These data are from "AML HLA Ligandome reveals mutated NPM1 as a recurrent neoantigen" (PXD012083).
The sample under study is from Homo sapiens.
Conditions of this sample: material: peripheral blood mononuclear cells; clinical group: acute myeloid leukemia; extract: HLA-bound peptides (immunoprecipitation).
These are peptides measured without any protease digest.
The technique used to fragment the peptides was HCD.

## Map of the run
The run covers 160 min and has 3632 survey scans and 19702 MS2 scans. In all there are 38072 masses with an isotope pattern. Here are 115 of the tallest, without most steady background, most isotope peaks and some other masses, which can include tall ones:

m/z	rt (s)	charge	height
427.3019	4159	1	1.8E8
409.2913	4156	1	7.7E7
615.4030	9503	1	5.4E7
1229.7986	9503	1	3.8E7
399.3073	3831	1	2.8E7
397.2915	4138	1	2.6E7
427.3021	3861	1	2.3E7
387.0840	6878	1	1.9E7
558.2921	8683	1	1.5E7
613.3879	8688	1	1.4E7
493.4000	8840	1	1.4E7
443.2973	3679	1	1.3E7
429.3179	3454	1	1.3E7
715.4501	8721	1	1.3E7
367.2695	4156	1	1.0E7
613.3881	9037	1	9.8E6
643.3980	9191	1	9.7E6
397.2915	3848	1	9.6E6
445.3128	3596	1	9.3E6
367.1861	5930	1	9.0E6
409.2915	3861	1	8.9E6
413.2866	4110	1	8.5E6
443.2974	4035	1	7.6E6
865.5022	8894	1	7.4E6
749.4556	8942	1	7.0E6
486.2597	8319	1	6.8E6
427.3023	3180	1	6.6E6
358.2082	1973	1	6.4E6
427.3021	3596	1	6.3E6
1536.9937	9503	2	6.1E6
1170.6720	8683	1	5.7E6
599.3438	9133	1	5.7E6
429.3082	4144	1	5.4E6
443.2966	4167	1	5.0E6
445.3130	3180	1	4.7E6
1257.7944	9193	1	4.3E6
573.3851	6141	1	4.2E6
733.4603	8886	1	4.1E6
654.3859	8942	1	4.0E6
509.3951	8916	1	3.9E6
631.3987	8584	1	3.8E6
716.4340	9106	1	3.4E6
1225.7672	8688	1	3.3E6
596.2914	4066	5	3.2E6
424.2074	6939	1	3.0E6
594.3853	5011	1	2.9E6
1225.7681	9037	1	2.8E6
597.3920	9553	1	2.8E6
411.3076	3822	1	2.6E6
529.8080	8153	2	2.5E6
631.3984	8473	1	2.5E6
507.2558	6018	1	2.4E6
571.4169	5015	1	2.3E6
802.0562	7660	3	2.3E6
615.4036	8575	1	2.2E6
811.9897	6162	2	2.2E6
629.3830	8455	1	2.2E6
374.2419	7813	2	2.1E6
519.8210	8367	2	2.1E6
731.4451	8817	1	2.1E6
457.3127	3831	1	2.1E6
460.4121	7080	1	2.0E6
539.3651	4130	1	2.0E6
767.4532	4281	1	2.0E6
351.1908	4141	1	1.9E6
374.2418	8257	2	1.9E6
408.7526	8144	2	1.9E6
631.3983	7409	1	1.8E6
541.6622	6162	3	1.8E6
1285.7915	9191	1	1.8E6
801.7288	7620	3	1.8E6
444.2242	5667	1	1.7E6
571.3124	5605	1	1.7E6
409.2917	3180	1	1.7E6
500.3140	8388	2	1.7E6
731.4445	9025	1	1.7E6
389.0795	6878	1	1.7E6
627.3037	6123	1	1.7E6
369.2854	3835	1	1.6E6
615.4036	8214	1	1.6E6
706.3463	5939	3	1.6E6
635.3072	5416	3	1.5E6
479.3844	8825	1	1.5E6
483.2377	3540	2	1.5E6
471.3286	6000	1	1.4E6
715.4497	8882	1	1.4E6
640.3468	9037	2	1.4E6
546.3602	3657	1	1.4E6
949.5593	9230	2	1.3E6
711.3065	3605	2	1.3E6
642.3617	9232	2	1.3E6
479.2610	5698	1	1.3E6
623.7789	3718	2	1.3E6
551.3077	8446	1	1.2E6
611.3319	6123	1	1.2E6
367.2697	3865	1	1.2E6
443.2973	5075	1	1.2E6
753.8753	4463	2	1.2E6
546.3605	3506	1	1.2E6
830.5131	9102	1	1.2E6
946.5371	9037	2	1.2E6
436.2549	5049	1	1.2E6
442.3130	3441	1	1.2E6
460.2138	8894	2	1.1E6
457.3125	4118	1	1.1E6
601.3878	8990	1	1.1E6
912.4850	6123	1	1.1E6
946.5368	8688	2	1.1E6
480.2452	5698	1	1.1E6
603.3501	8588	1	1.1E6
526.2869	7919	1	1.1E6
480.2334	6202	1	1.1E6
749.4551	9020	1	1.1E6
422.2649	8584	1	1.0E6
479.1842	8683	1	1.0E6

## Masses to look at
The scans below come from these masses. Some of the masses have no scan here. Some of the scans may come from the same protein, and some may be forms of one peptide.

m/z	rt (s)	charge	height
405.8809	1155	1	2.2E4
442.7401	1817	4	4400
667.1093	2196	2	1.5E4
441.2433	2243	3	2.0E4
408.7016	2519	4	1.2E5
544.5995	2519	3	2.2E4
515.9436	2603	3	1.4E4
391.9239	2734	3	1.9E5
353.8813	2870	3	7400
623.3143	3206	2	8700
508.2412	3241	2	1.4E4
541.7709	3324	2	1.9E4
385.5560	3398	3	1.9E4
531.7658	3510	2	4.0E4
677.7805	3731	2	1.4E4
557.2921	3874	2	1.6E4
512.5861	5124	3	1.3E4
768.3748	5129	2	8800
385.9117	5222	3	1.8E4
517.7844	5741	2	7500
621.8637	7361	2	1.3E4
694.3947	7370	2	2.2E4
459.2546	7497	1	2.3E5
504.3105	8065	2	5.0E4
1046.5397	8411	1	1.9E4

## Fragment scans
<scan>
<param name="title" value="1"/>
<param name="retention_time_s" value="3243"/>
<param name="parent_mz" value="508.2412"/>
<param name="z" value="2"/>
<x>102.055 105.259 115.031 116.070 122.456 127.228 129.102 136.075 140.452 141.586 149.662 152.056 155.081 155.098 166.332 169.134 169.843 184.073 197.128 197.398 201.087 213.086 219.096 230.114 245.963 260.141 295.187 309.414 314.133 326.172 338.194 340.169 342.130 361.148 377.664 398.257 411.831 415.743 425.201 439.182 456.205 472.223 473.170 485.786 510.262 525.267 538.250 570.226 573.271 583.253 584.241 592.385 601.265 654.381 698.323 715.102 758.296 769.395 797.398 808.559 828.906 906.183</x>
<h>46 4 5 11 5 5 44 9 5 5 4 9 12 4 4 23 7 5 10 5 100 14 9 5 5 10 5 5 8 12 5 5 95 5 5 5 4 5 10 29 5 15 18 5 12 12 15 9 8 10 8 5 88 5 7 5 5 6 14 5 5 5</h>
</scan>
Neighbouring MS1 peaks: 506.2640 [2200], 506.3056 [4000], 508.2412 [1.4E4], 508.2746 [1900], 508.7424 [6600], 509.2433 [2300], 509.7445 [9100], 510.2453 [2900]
Assigned peaks: y2 at 219.10, b2 at 260.14, b4 at 472.22, b5 at 601.27, b6 at 698.32, b7 at 797.40, y2-18 at 201.09, b3-17 at 340.17, b5-18 at 583.25, b5-17 at 584.24, a5 at 573.27, a7 at 769.40, int EPV at 326.17, int PDE at 342.13, int PDEP at 439.18, int MPDE at 473.17, int PDEPV at 538.25, E immonium at 102.06
Peptide matches: {"KMPDEPVEA": "very high"}
From: Bromodomain-containing protein 3 (BRD3, Q15059)

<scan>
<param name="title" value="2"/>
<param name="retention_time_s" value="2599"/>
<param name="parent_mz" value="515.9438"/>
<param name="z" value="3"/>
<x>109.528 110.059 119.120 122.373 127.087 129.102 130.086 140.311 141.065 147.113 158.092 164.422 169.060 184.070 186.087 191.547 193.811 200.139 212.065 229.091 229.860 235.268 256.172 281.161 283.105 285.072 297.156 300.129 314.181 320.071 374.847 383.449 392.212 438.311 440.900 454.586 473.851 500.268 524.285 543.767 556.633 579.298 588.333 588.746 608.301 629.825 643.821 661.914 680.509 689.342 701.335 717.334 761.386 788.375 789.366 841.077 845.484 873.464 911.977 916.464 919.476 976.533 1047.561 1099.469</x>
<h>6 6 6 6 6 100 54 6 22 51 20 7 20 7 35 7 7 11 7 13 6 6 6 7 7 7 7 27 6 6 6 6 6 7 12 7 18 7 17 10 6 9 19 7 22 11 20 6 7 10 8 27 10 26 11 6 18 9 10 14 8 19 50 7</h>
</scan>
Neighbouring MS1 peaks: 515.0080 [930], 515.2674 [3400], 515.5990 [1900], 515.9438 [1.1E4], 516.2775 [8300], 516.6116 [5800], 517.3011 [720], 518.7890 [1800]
Assigned peaks: y1 at 147.11, y8 at 845.48, y9 at 976.53, y10 at 1047.56, y10^2+ at 524.29, y11^2+ at 588.33, b2 at 186.09, b3 at 300.13, b7 at 701.34, b8 at 788.38, b11^2+ at 543.77, b12^2+ at 608.30, b13^2+ at 643.82, y1-18 at 129.10, y1-17 at 130.09, b2-17 at 169.06, b3-17 at 283.11, a2 at 158.09, int AK at 200.14, int NN at 229.09, int NAK at 314.18
Peptide matches: {"ANNAKAMSARAEAIK": "very high"}
From: Large ribosomal subunit protein eL29 (RPL29, P47914)

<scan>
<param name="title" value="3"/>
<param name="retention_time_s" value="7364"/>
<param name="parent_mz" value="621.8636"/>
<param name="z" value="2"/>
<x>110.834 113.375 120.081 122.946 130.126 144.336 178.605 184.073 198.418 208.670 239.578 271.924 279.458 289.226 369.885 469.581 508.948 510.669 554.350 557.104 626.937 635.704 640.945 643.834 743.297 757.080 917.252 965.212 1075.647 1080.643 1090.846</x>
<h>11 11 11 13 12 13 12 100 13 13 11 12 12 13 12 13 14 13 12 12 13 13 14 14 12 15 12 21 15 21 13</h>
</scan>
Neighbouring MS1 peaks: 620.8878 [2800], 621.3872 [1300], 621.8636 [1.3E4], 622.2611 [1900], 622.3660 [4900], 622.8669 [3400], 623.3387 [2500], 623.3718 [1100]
Assigned peaks: no ion series assigned
Peptide matches: none found

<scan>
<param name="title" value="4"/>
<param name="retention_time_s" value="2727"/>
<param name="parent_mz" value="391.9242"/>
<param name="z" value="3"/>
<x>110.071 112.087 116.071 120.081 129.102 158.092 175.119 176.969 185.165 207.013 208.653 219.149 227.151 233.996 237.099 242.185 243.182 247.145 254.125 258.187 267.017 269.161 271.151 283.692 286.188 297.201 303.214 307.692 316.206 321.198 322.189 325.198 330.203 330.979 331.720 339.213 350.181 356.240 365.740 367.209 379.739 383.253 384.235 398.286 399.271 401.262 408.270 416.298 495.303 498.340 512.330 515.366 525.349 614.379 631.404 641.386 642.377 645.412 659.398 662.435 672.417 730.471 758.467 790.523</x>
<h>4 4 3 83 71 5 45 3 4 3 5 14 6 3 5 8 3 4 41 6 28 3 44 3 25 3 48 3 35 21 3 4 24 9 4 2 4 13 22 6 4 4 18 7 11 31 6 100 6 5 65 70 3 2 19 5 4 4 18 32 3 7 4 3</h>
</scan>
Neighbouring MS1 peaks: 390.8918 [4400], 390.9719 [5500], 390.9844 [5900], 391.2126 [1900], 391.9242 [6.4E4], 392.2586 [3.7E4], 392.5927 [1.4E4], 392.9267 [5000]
Assigned peaks: y1 at 175.12, y2 at 303.21, y3 at 416.30, y3^2+ at 208.65, y4 at 515.37, y4^2+ at 258.19, y5 at 662.44, y5^2+ at 331.72, y6 at 790.52, b2 at 271.15, b3 at 384.24, b4 at 512.33, b5 at 659.40, b5^2+ at 330.20, b6 at 758.47, b6^2+ at 379.74, y1-17 at 158.09, y2-17 at 286.19, y3-18 at 398.29, y3-17 at 399.27, y4-17 at 498.34, y5-17 at 645.41, b2-17 at 254.13, b3-17 at 367.21, b4-17 at 495.30, b5-18 at 641.39, b5-17 at 642.38, b5-18^2+ at 321.20, a3 at 356.24, a5 at 631.40, a6 at 730.47, int FV-28 at 219.15, int IK at 242.19, int FV at 247.15, R-17 immonium at 112.09, F immonium at 120.08
Peptide matches: {"NRIKFVIKR": "very high"}
From: General transcription factor II-I (GTF2I, P78347)

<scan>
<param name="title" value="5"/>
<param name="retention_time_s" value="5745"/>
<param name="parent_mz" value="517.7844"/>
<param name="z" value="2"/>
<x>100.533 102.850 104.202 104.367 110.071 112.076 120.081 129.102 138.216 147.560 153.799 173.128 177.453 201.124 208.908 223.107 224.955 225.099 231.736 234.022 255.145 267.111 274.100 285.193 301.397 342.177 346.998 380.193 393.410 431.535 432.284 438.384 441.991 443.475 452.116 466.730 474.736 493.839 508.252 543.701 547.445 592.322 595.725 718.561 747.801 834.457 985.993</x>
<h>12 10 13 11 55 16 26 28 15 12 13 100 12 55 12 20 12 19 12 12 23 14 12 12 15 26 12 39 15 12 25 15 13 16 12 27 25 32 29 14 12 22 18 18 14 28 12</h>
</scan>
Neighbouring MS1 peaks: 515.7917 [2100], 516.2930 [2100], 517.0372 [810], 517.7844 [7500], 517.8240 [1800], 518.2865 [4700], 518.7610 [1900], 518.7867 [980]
Assigned peaks: y2 at 255.15, y3 at 342.18, y5 at 592.32, y7 at 834.46, b2 at 201.12, a2 at 173.13, int LEH at 380.19, H immonium at 110.07
Peptide matches: {"SLLEHLSHV": "low"}
From: Eukaryotic translation initiation factor 2-alpha kinase 1 (EIF2AK1, Q9BQI3), if the peptide is right

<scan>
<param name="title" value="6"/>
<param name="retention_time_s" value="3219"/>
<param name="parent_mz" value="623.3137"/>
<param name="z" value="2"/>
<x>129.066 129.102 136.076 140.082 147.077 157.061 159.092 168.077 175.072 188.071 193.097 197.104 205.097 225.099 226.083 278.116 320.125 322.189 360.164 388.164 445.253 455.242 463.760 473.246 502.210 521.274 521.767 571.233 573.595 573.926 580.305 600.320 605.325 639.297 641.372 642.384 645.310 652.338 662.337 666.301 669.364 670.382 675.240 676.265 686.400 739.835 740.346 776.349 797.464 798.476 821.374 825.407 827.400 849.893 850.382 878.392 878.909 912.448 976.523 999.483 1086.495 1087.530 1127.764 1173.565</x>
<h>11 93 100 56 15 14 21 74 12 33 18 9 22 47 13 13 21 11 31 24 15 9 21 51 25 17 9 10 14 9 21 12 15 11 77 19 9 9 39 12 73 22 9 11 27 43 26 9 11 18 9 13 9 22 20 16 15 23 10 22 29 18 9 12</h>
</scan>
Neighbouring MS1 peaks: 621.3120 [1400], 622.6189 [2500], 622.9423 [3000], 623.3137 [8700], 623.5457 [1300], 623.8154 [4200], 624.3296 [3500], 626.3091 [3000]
Assigned peaks: y1 at 205.10, y2 at 320.13, b4 at 473.25, b6 at 669.36, b7 at 797.46, b8^2+ at 463.76, b9^2+ at 521.27, b4-18 at 455.24, b6-17 at 652.34, a4 at 445.25, a6 at 641.37, W immonium at 159.09
Peptide matches: {"RTNTPVKEDW": "very high"}
From: General transcription factor II-I (GTF2I, P78347)

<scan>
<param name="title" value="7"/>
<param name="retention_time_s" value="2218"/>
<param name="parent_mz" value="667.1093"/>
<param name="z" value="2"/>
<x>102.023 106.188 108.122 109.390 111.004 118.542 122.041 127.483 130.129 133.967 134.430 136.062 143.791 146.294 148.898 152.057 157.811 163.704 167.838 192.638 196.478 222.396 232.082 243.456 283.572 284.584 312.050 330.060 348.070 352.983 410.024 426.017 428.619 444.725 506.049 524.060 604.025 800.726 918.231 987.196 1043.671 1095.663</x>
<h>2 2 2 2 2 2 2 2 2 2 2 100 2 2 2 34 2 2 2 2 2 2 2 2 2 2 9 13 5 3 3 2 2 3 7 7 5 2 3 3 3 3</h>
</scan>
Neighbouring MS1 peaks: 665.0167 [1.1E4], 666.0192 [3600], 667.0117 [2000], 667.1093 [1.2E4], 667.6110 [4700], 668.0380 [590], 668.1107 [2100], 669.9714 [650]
Assigned peaks: no ion series assigned
Peptide matches: not identified

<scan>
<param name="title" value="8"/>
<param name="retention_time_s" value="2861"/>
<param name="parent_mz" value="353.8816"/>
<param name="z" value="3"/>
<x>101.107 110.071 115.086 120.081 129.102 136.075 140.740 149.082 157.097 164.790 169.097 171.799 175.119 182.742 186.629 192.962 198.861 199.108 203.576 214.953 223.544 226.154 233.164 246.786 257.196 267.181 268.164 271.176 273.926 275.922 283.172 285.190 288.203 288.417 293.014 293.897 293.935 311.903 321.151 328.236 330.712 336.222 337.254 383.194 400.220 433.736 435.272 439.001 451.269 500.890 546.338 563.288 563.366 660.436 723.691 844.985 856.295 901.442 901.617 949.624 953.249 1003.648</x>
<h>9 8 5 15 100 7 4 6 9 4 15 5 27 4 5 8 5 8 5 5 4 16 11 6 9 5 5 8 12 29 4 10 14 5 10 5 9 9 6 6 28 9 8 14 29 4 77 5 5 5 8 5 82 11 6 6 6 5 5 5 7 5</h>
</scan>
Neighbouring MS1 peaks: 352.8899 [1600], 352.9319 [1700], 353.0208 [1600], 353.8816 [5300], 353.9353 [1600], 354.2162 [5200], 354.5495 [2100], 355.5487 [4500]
Assigned peaks: y1 at 175.12, y2 at 288.20, y3 at 435.27, y4 at 563.37, y5^2+ at 330.71, b3 at 285.19, b4 at 400.22, y2-17 at 271.18, y4-17 at 546.34, b2-17 at 169.10, b3-18 at 267.18, b3-17 at 268.16, b4-17 at 383.19, a1 at 101.11, a3 at 257.20, int GV-28 at 129.10, int GV at 157.10, int PK at 226.15, F immonium at 120.08
Peptide matches: {"KGVDPKFLR": "very high"}
From: Large ribosomal subunit protein eL29 (RPL29, P47914)

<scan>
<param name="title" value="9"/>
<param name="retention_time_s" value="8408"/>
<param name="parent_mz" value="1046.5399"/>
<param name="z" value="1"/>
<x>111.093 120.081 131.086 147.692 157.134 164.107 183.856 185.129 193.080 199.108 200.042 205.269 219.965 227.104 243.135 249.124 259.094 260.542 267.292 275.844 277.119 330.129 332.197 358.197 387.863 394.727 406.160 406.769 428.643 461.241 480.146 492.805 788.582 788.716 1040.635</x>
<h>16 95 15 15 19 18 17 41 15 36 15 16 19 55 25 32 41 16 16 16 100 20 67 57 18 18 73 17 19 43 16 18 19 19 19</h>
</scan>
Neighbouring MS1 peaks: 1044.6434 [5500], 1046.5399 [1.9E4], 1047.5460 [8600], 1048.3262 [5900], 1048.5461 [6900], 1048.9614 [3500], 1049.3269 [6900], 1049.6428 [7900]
Assigned peaks: y3 at 358.20, b2 at 185.13, b3 at 332.20, b4 at 461.24, y2-18 at 243.14, a2 at 157.13, int FEE at 406.16, F immonium at 120.08
Peptide matches: {"ALFEEVPEL": "high"}
From: Bifunctional purine biosynthesis protein ATIC (ATIC, P31939)

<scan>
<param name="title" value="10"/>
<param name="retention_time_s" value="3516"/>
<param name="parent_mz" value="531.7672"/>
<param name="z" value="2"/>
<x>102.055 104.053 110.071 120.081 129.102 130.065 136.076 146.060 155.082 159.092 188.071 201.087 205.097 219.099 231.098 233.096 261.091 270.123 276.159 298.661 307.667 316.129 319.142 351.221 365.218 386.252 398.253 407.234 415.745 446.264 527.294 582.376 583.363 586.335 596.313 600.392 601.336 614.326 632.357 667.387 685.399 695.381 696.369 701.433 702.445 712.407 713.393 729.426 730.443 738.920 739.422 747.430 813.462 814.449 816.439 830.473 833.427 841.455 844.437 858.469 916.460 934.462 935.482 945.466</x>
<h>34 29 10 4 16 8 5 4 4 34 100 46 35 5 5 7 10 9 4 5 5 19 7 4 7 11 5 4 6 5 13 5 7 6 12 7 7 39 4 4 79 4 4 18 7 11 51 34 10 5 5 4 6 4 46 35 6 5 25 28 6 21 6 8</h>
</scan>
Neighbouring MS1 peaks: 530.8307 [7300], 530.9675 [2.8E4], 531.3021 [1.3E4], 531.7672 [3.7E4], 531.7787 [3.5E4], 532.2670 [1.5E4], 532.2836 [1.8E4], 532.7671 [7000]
Assigned peaks: y2 at 219.10, b3 at 398.25, b4 at 527.29, b5 at 614.33, b5^2+ at 307.67, b6 at 713.39, b7 at 844.44, y2-18 at 201.09, b5-18 at 596.31, b5-18^2+ at 298.66, b6-18 at 695.38, b6-17 at 696.37, a5 at 586.34, a6 at 685.40, a7 at 816.44, E immonium at 102.06, M immonium at 104.05
Peptide matches: {"RLQESVMEA": "high"}
From: Double-strand-break repair protein rad21 homolog (RAD21, O60216)

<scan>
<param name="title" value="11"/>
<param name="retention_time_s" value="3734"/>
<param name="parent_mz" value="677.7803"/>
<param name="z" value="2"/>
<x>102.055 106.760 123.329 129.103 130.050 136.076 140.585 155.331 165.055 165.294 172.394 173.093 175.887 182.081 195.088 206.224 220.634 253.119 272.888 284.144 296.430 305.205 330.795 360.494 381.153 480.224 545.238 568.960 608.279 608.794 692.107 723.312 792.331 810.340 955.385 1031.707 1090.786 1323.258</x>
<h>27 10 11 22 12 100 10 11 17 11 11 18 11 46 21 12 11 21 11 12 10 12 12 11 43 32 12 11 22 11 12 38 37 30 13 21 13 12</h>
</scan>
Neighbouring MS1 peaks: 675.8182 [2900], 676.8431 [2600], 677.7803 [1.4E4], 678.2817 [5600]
Assigned peaks: y1 at 182.08, y2 at 253.12, b2 at 195.09, b4 at 381.15, b5 at 480.22, b6 at 608.28, b7 at 723.31, b8 at 810.34, b8-18 at 792.33, b9-18 at 955.39, E immonium at 102.06, Y immonium at 136.08
Peptide matches: {"GHGEVQDSYEAY": "very high"}
From: KH domain-containing, RNA-binding, signal transduction-associated protein 1 (KHDRBS1, Q07666)

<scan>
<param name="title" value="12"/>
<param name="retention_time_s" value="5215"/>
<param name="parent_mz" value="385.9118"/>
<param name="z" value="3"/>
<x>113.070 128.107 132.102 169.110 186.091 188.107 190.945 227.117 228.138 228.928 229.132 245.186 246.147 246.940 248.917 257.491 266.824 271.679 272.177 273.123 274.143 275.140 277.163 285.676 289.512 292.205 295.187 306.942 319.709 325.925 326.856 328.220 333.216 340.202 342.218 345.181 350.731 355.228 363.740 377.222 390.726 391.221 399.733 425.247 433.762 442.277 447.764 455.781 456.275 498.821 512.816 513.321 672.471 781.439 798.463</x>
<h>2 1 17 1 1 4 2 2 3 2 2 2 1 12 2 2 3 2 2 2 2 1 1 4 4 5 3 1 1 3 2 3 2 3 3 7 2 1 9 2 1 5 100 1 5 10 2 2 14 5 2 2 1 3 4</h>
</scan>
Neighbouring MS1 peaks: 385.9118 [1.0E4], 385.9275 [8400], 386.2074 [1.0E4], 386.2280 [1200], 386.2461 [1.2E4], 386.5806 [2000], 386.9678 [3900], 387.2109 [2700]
Assigned peaks: y1 at 132.10, y2 at 245.19, b4^2+ at 285.68, b5^2+ at 342.22, b6 at 798.46, b6^2+ at 399.73, b7^2+ at 456.28, b8^2+ at 512.82, b4-17^2+ at 277.16, b5-18^2+ at 333.22, b6-18^2+ at 390.73, b6-17^2+ at 391.22, b7-17^2+ at 447.76, b8^2+ isotope at 513.32
Peptide matches: {"RRKEIDLLL": "very high"}
From: U5 small nuclear ribonucleoprotein 200 kDa helicase (SNRNP200, O75643)

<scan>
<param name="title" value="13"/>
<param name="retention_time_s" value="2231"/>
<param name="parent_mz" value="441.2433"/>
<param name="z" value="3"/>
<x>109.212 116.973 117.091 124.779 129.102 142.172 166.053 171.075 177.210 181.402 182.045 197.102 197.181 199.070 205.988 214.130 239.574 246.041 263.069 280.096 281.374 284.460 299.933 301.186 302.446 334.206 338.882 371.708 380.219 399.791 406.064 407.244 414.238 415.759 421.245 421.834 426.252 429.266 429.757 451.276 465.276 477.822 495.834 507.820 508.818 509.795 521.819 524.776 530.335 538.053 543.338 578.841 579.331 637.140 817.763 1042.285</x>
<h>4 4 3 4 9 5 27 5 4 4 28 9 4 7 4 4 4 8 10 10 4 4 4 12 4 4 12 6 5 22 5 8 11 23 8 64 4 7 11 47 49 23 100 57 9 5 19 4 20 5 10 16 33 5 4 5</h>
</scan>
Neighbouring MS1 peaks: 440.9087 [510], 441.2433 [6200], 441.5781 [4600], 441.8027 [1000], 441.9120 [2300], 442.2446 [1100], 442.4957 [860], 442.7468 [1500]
Assigned peaks: y1 at 166.05, y2 at 280.10, b2 at 214.13, b7^2+ at 380.22, b8^2+ at 429.76, b9^2+ at 465.28, b10^2+ at 521.82, b11^2+ at 578.84, y2-17 at 263.07, b2-17 at 197.10, b7-17^2+ at 371.71, b8-17^2+ at 421.25
Peptide matches: {"GRFGRKGVAINM[+15.9949]": "very high"}
From: Eukaryotic initiation factor 4A-I (EIF4A1, P60842)

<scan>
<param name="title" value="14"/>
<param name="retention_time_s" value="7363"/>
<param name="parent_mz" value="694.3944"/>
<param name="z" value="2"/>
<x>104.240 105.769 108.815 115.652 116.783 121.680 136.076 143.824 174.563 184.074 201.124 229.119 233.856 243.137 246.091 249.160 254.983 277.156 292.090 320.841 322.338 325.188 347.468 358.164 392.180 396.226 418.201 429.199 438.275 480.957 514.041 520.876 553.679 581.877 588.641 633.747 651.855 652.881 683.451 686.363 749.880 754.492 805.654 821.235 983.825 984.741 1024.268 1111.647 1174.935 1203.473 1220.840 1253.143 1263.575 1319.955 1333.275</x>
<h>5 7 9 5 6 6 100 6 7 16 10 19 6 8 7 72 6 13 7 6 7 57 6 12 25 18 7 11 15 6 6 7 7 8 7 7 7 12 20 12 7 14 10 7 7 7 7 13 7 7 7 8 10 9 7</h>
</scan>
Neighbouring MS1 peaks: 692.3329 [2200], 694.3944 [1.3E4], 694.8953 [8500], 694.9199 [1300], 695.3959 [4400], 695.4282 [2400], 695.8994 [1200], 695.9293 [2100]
Assigned peaks: no ion series assigned
Peptide matches: no confident match

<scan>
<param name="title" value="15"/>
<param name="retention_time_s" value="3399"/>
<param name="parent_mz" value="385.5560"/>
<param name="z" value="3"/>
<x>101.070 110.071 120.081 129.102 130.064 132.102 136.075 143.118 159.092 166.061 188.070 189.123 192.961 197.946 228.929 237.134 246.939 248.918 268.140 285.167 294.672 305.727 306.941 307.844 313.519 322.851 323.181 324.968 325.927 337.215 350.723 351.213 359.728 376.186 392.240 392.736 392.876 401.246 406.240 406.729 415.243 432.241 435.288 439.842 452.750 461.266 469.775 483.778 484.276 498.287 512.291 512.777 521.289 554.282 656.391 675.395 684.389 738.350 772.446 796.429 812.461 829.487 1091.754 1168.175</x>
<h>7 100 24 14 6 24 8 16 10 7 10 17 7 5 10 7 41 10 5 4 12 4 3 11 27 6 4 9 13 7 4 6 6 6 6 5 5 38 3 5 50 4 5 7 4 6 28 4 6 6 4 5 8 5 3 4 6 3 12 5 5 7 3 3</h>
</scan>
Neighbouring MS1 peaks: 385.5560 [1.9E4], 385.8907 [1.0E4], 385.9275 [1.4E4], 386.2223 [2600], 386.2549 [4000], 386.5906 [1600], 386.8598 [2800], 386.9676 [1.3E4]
Assigned peaks: y1 at 132.10, y2 at 189.12, b2 at 285.17, b3 at 432.24, b4^2+ at 294.67, b5^2+ at 351.21, b6 at 829.49, b6^2+ at 415.24, b7^2+ at 483.78, b8^2+ at 512.29, b2-17 at 268.14, b5-17 at 684.39, b6-17 at 812.46, b6-18^2+ at 406.24, b6-17^2+ at 406.73, a1 at 101.07, H immonium at 110.07, F immonium at 120.08
Peptide matches: {"QRFRLQHGL": "very high"}
From: DDB1- and CUL4-associated factor 8 (DCAF8, Q5TAQ9)

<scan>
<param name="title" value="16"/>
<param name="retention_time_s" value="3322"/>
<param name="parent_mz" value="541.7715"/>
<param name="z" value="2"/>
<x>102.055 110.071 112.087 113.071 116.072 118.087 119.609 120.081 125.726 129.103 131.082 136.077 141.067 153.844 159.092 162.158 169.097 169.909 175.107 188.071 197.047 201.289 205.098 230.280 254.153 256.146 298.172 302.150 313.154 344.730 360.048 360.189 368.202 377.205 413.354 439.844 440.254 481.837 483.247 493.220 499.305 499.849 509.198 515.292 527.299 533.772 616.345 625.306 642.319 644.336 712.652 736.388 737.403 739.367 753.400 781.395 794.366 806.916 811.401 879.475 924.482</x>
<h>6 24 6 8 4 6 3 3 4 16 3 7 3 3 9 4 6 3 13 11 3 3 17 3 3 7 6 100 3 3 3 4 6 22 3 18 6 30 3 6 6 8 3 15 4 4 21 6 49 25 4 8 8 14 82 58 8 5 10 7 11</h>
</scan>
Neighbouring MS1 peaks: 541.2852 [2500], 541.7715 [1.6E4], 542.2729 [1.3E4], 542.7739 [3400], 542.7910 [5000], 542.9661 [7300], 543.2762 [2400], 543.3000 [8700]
Assigned peaks: y1 at 205.10, y2 at 302.15, b5 at 515.29, b6 at 644.34, b7 at 781.40, y6-17 at 794.37, b2-18 at 141.07, b3-18 at 254.15, a2 at 131.08, a6 at 616.35, a7 at 753.40, E immonium at 102.06, H immonium at 110.07, R-17 immonium at 112.09, W immonium at 159.09
Peptide matches: {"GTISREHPW": "very high"}
From: Small ribosomal subunit protein uS2B (RPSA2, A0A8I5KQE6) (or a close relative)

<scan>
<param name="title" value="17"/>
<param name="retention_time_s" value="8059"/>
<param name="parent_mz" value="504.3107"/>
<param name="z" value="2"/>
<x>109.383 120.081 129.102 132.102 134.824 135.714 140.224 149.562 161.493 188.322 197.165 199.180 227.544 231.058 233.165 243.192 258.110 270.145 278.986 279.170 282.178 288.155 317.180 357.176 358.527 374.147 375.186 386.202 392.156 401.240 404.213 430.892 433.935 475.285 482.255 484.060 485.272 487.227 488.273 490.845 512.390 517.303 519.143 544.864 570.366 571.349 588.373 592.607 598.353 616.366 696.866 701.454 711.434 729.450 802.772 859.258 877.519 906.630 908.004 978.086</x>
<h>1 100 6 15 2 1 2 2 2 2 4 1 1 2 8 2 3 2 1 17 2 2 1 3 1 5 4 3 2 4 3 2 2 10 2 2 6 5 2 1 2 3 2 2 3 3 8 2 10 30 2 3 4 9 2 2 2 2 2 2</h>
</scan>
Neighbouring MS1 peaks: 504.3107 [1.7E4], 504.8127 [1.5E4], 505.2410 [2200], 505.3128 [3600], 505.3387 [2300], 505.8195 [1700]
Assigned peaks: y1 at 132.10, y2 at 279.17, b3 at 317.18, b4 at 404.21, b6 at 616.37, b7 at 729.45, b4-18 at 386.20, b5-18 at 485.27, b6-18 at 598.35, b7-18 at 711.43, a6 at 588.37, a7 at 701.45, int TSV-18 at 270.15, int TSV at 288.16, int STSV at 375.19, int TSVI at 401.24, F immonium at 120.08
Peptide matches: {"KSTSVILFL": "high"}
From: Guanine nucleotide-binding protein subunit alpha-15 (GNA15, P30679)

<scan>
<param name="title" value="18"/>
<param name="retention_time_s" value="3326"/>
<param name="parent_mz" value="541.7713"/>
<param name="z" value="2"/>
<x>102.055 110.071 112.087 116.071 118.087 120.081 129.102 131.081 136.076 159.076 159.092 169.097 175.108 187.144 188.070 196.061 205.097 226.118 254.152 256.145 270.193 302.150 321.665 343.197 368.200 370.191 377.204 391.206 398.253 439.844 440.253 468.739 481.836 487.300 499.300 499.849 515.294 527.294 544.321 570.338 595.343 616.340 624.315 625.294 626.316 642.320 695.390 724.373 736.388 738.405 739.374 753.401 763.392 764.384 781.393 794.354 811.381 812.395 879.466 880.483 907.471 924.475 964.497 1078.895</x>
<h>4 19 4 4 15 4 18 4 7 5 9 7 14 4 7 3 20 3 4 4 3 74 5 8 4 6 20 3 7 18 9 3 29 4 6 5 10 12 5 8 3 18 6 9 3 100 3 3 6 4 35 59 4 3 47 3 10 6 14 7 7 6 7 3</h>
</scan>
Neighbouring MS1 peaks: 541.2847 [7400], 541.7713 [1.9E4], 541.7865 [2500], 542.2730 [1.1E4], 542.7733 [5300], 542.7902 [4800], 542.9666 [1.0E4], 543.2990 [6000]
The same precursor as scan 16 and at about the same time. The peaks in common include that scan's b5, b7, y1 and y2.
Assigned peaks: y1 at 205.10, y2 at 302.15, y6 at 811.38, y7 at 924.48, b2 at 159.08, b5 at 515.29, b7 at 781.39, b7^2+ at 391.21, y6-17 at 794.35, b3-18 at 254.15, b7-18 at 763.39, a2 at 131.08, a5 at 487.30, a7 at 753.40, E immonium at 102.06, H immonium at 110.07, R-17 immonium at 112.09, W immonium at 159.09
Peptide matches: {"GTISREHPW": "very high"}
From: Small ribosomal subunit protein uS2B (RPSA2, A0A8I5KQE6) (or a close relative)

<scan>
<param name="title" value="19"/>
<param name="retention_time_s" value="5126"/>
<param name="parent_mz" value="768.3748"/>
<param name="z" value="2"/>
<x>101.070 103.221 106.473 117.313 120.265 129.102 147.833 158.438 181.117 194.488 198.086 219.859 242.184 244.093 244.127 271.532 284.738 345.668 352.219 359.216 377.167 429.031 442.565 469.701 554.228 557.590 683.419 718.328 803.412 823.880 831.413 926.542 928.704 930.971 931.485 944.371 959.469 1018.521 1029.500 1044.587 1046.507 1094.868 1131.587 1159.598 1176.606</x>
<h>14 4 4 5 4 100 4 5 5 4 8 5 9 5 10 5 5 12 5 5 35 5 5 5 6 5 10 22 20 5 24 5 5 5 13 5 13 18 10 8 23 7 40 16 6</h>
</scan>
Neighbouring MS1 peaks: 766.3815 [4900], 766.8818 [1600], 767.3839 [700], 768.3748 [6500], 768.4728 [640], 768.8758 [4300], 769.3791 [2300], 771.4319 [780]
Assigned peaks: y3 at 377.17, b2 at 244.09, b6 at 718.33, b7 at 831.41, b8 at 959.47, b9 at 1046.51, b10 at 1159.60, b5-17 at 554.23, a7 at 803.41, a10 at 1131.59, Q immonium at 101.07
Peptide matches: {"DQRNGFIQSLKDD": "very high"}
From: Immunoglobulin G-binding protein A (spa, P38507, Staphylococcus aureus), a common contaminant

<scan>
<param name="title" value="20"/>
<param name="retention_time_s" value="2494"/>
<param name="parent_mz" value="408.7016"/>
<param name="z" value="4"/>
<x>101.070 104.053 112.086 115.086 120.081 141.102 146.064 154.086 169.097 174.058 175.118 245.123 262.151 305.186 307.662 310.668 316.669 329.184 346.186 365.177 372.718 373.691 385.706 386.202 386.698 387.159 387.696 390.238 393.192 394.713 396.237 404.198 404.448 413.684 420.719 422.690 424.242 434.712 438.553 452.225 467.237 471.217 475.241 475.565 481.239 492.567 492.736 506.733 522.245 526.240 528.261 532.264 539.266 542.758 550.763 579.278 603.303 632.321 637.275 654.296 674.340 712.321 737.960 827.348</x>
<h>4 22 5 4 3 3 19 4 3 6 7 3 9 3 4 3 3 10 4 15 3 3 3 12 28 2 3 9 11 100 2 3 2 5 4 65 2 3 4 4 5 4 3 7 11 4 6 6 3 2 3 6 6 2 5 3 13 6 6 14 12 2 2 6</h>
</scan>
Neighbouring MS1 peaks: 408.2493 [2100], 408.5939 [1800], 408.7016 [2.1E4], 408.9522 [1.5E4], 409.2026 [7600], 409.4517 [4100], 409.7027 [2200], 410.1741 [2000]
Assigned peaks: y1 at 175.12, y2 at 262.15, y3 at 393.19, y5^2+ at 310.67, y6^2+ at 346.19, y7^2+ at 394.71, y8^2+ at 452.23, b1 at 174.06, b4^2+ at 307.66, b5^2+ at 365.18, b6^2+ at 422.69, b7^2+ at 471.22, b8^2+ at 506.73, y2-17 at 245.12, y4-17 at 532.26, y5-17 at 603.30, y6-17 at 674.34, y7-18^2+ at 385.71, y7-17^2+ at 386.20, y10-17^2+ at 579.28, b5-17 at 712.32, b6-17 at 827.35, b6-18^2+ at 413.68, a1 at 146.06, parent-18^4+ at 404.20, parent-17^4+ at 404.45, int PA-28 at 141.10, int PA at 169.10, int RDD at 387.16, int PAAR at 396.24, Q immonium at 101.07, M immonium at 104.05, R-17 immonium at 112.09
Peptide matches: {"[+42.0106]-MQRRDDPAARMSR": "very high"}
From: KH domain-containing, RNA-binding, signal transduction-associated protein 1 (KHDRBS1, Q07666)

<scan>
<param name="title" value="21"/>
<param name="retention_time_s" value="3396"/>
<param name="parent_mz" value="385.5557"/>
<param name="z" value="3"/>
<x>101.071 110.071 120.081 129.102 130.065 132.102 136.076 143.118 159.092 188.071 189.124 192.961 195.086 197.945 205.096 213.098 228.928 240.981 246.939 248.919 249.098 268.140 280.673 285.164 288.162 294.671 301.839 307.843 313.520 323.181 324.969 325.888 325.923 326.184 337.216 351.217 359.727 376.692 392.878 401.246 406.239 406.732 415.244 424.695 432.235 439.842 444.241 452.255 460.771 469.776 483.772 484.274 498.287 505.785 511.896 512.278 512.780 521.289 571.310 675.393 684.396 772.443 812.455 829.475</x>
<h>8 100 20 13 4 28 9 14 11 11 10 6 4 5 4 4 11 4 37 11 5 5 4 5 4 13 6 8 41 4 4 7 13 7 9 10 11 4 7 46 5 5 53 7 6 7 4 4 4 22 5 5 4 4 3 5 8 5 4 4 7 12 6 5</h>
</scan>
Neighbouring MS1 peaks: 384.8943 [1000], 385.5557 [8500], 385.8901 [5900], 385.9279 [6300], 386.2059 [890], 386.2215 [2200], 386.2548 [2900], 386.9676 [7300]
The same precursor as scan 15 and at about the same time. Recurring here: scan 15's b3, b4^2+, b5^2+, b6, b6^2+, b7^2+, y1 and y2.
Assigned peaks: y1 at 132.10, y2 at 189.12, y3 at 326.18, b2 at 285.16, b3 at 432.24, b4^2+ at 294.67, b5^2+ at 351.22, b6 at 829.48, b6^2+ at 415.24, b7^2+ at 483.77, b8^2+ at 512.28, b2-17 at 268.14, b4-17 at 571.31, b5-17 at 684.40, b6-17 at 812.46, b6-18^2+ at 406.24, b6-17^2+ at 406.73, a1 at 101.07, int HG at 195.09, H immonium at 110.07, F immonium at 120.08, b7^2+ isotope at 484.27
Peptide matches: {"QRFRLQHGL": "very high"}
From: DDB1- and CUL4-associated factor 8 (DCAF8, Q5TAQ9)

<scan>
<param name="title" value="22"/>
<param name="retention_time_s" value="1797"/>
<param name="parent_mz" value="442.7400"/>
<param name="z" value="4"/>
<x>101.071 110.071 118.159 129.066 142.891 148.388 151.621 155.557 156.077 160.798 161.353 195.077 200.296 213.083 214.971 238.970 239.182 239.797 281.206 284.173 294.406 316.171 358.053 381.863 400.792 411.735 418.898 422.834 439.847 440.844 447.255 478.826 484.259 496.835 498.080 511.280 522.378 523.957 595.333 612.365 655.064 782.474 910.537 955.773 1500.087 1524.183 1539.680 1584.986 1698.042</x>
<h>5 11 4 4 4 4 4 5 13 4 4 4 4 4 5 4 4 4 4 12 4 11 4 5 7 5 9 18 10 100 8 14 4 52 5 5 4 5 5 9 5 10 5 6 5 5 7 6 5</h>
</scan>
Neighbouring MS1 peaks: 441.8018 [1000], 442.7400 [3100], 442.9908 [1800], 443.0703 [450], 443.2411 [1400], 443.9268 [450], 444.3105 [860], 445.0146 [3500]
Assigned peaks: y1 at 156.08, y4 at 484.26, y5 at 612.37, y7 at 782.47, y8 at 910.54, b2 at 129.07, y5-17 at 595.33, y8-17^2+ at 447.26, y9-17^2+ at 511.28, a2 at 101.07, H immonium at 110.07
Peptide matches: {"AGNRM[+15.9949]LAQQAVKRTAH": "high"}
From: Dolichyl-diphosphooligosaccharide--protein glycosyltransferase subunit 2 (RPN2, P04844)

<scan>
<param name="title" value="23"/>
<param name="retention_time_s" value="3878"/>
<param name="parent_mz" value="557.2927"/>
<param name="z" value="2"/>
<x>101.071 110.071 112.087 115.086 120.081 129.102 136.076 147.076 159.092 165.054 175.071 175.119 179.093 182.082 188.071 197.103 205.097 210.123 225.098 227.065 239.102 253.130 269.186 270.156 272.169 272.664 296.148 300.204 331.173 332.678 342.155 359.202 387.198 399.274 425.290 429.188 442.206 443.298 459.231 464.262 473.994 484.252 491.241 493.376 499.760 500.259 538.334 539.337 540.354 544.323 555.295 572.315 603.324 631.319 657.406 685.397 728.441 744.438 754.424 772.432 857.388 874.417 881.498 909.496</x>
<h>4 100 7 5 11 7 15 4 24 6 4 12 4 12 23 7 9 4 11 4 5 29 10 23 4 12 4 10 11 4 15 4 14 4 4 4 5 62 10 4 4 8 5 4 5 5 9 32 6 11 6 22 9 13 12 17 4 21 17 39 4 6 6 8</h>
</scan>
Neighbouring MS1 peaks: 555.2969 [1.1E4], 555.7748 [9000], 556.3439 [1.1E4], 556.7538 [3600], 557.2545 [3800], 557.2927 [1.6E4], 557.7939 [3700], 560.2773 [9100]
Assigned peaks: y1 at 205.10, y2 at 342.16, y3 at 429.19, b2 at 175.07, b3 at 331.17, b4 at 459.23, b5 at 572.32, b6 at 685.40, b7 at 772.43, b8 at 909.50, b4-17 at 442.21, b7-18 at 754.42, a2 at 147.08, a5 at 544.32, a6 at 657.41, a7 at 744.44, a8 at 881.50, Q immonium at 101.07, H immonium at 110.07, R-17 immonium at 112.09, W immonium at 159.09
Peptide matches: {"SSRQIISHW": "very high"}
From: Histone acetyltransferase p300 (EP300, Q09472) (or a close relative)

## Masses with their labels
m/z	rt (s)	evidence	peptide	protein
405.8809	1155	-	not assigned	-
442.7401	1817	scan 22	AGNRM[+15.9949]LAQQAVKRTAH	RPN2
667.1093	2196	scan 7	not assigned	-
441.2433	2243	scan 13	GRFGRKGVAINM[+15.9949]	EIF4A1
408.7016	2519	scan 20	[+42.0106]-MQRRDDPAARMSR	KHDRBS1
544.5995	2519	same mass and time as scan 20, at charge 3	[+42.0106]-MQRRDDPAARMSR	KHDRBS1
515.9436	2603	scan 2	ANNAKAMSARAEAIK	RPL29
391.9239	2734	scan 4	NRIKFVIKR	GTF2I
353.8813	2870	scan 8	KGVDPKFLR	RPL29
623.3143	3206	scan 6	RTNTPVKEDW	GTF2I
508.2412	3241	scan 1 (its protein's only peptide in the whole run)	KMPDEPVEA	BRD3 (rests on one peptide)
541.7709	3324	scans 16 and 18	GTISREHPW	RPSA2 (or a close relative)
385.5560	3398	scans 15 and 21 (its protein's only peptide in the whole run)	QRFRLQHGL	DCAF8 (rests on one peptide)
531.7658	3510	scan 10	RLQESVMEA	RAD21
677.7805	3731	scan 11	GHGEVQDSYEAY	KHDRBS1
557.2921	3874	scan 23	SSRQIISHW	EP300 (or a close relative)
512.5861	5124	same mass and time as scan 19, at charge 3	DQRNGFIQSLKDD	spa of Staphylococcus aureus, a contaminant
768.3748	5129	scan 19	DQRNGFIQSLKDD	spa of Staphylococcus aureus, a contaminant
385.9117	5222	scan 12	RRKEIDLLL	SNRNP200
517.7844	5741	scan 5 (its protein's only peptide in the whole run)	SLLEHLSHV (uncertain)	EIF2AK1, if the peptide is right (rests on one peptide)
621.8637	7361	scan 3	not assigned	-
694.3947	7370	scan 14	not assigned	-
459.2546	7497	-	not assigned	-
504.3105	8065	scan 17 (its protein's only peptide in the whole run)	KSTSVILFL	GNA15 (rests on one peptide)
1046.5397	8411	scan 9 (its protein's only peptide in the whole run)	ALFEEVPEL	ATIC (rests on one peptide)

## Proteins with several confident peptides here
- Scans 2 and 8: 2 peptides of Large ribosomal subunit protein eL29 (RPL29, P47914). These scans cover residues 33-41 and 59-73 of its 159 residues.
- Scans 4 and 6: 2 peptides of General transcription factor II-I (GTF2I, P78347). These scans cover residues 532-540 and 555-564 of its 998 residues.
- Scans 11 and 20: 2 peptides of KH domain-containing, RNA-binding, signal transduction-associated protein 1 (KHDRBS1, Q07666). These scans cover residues 1-13 and 400-411 of its 443 residues.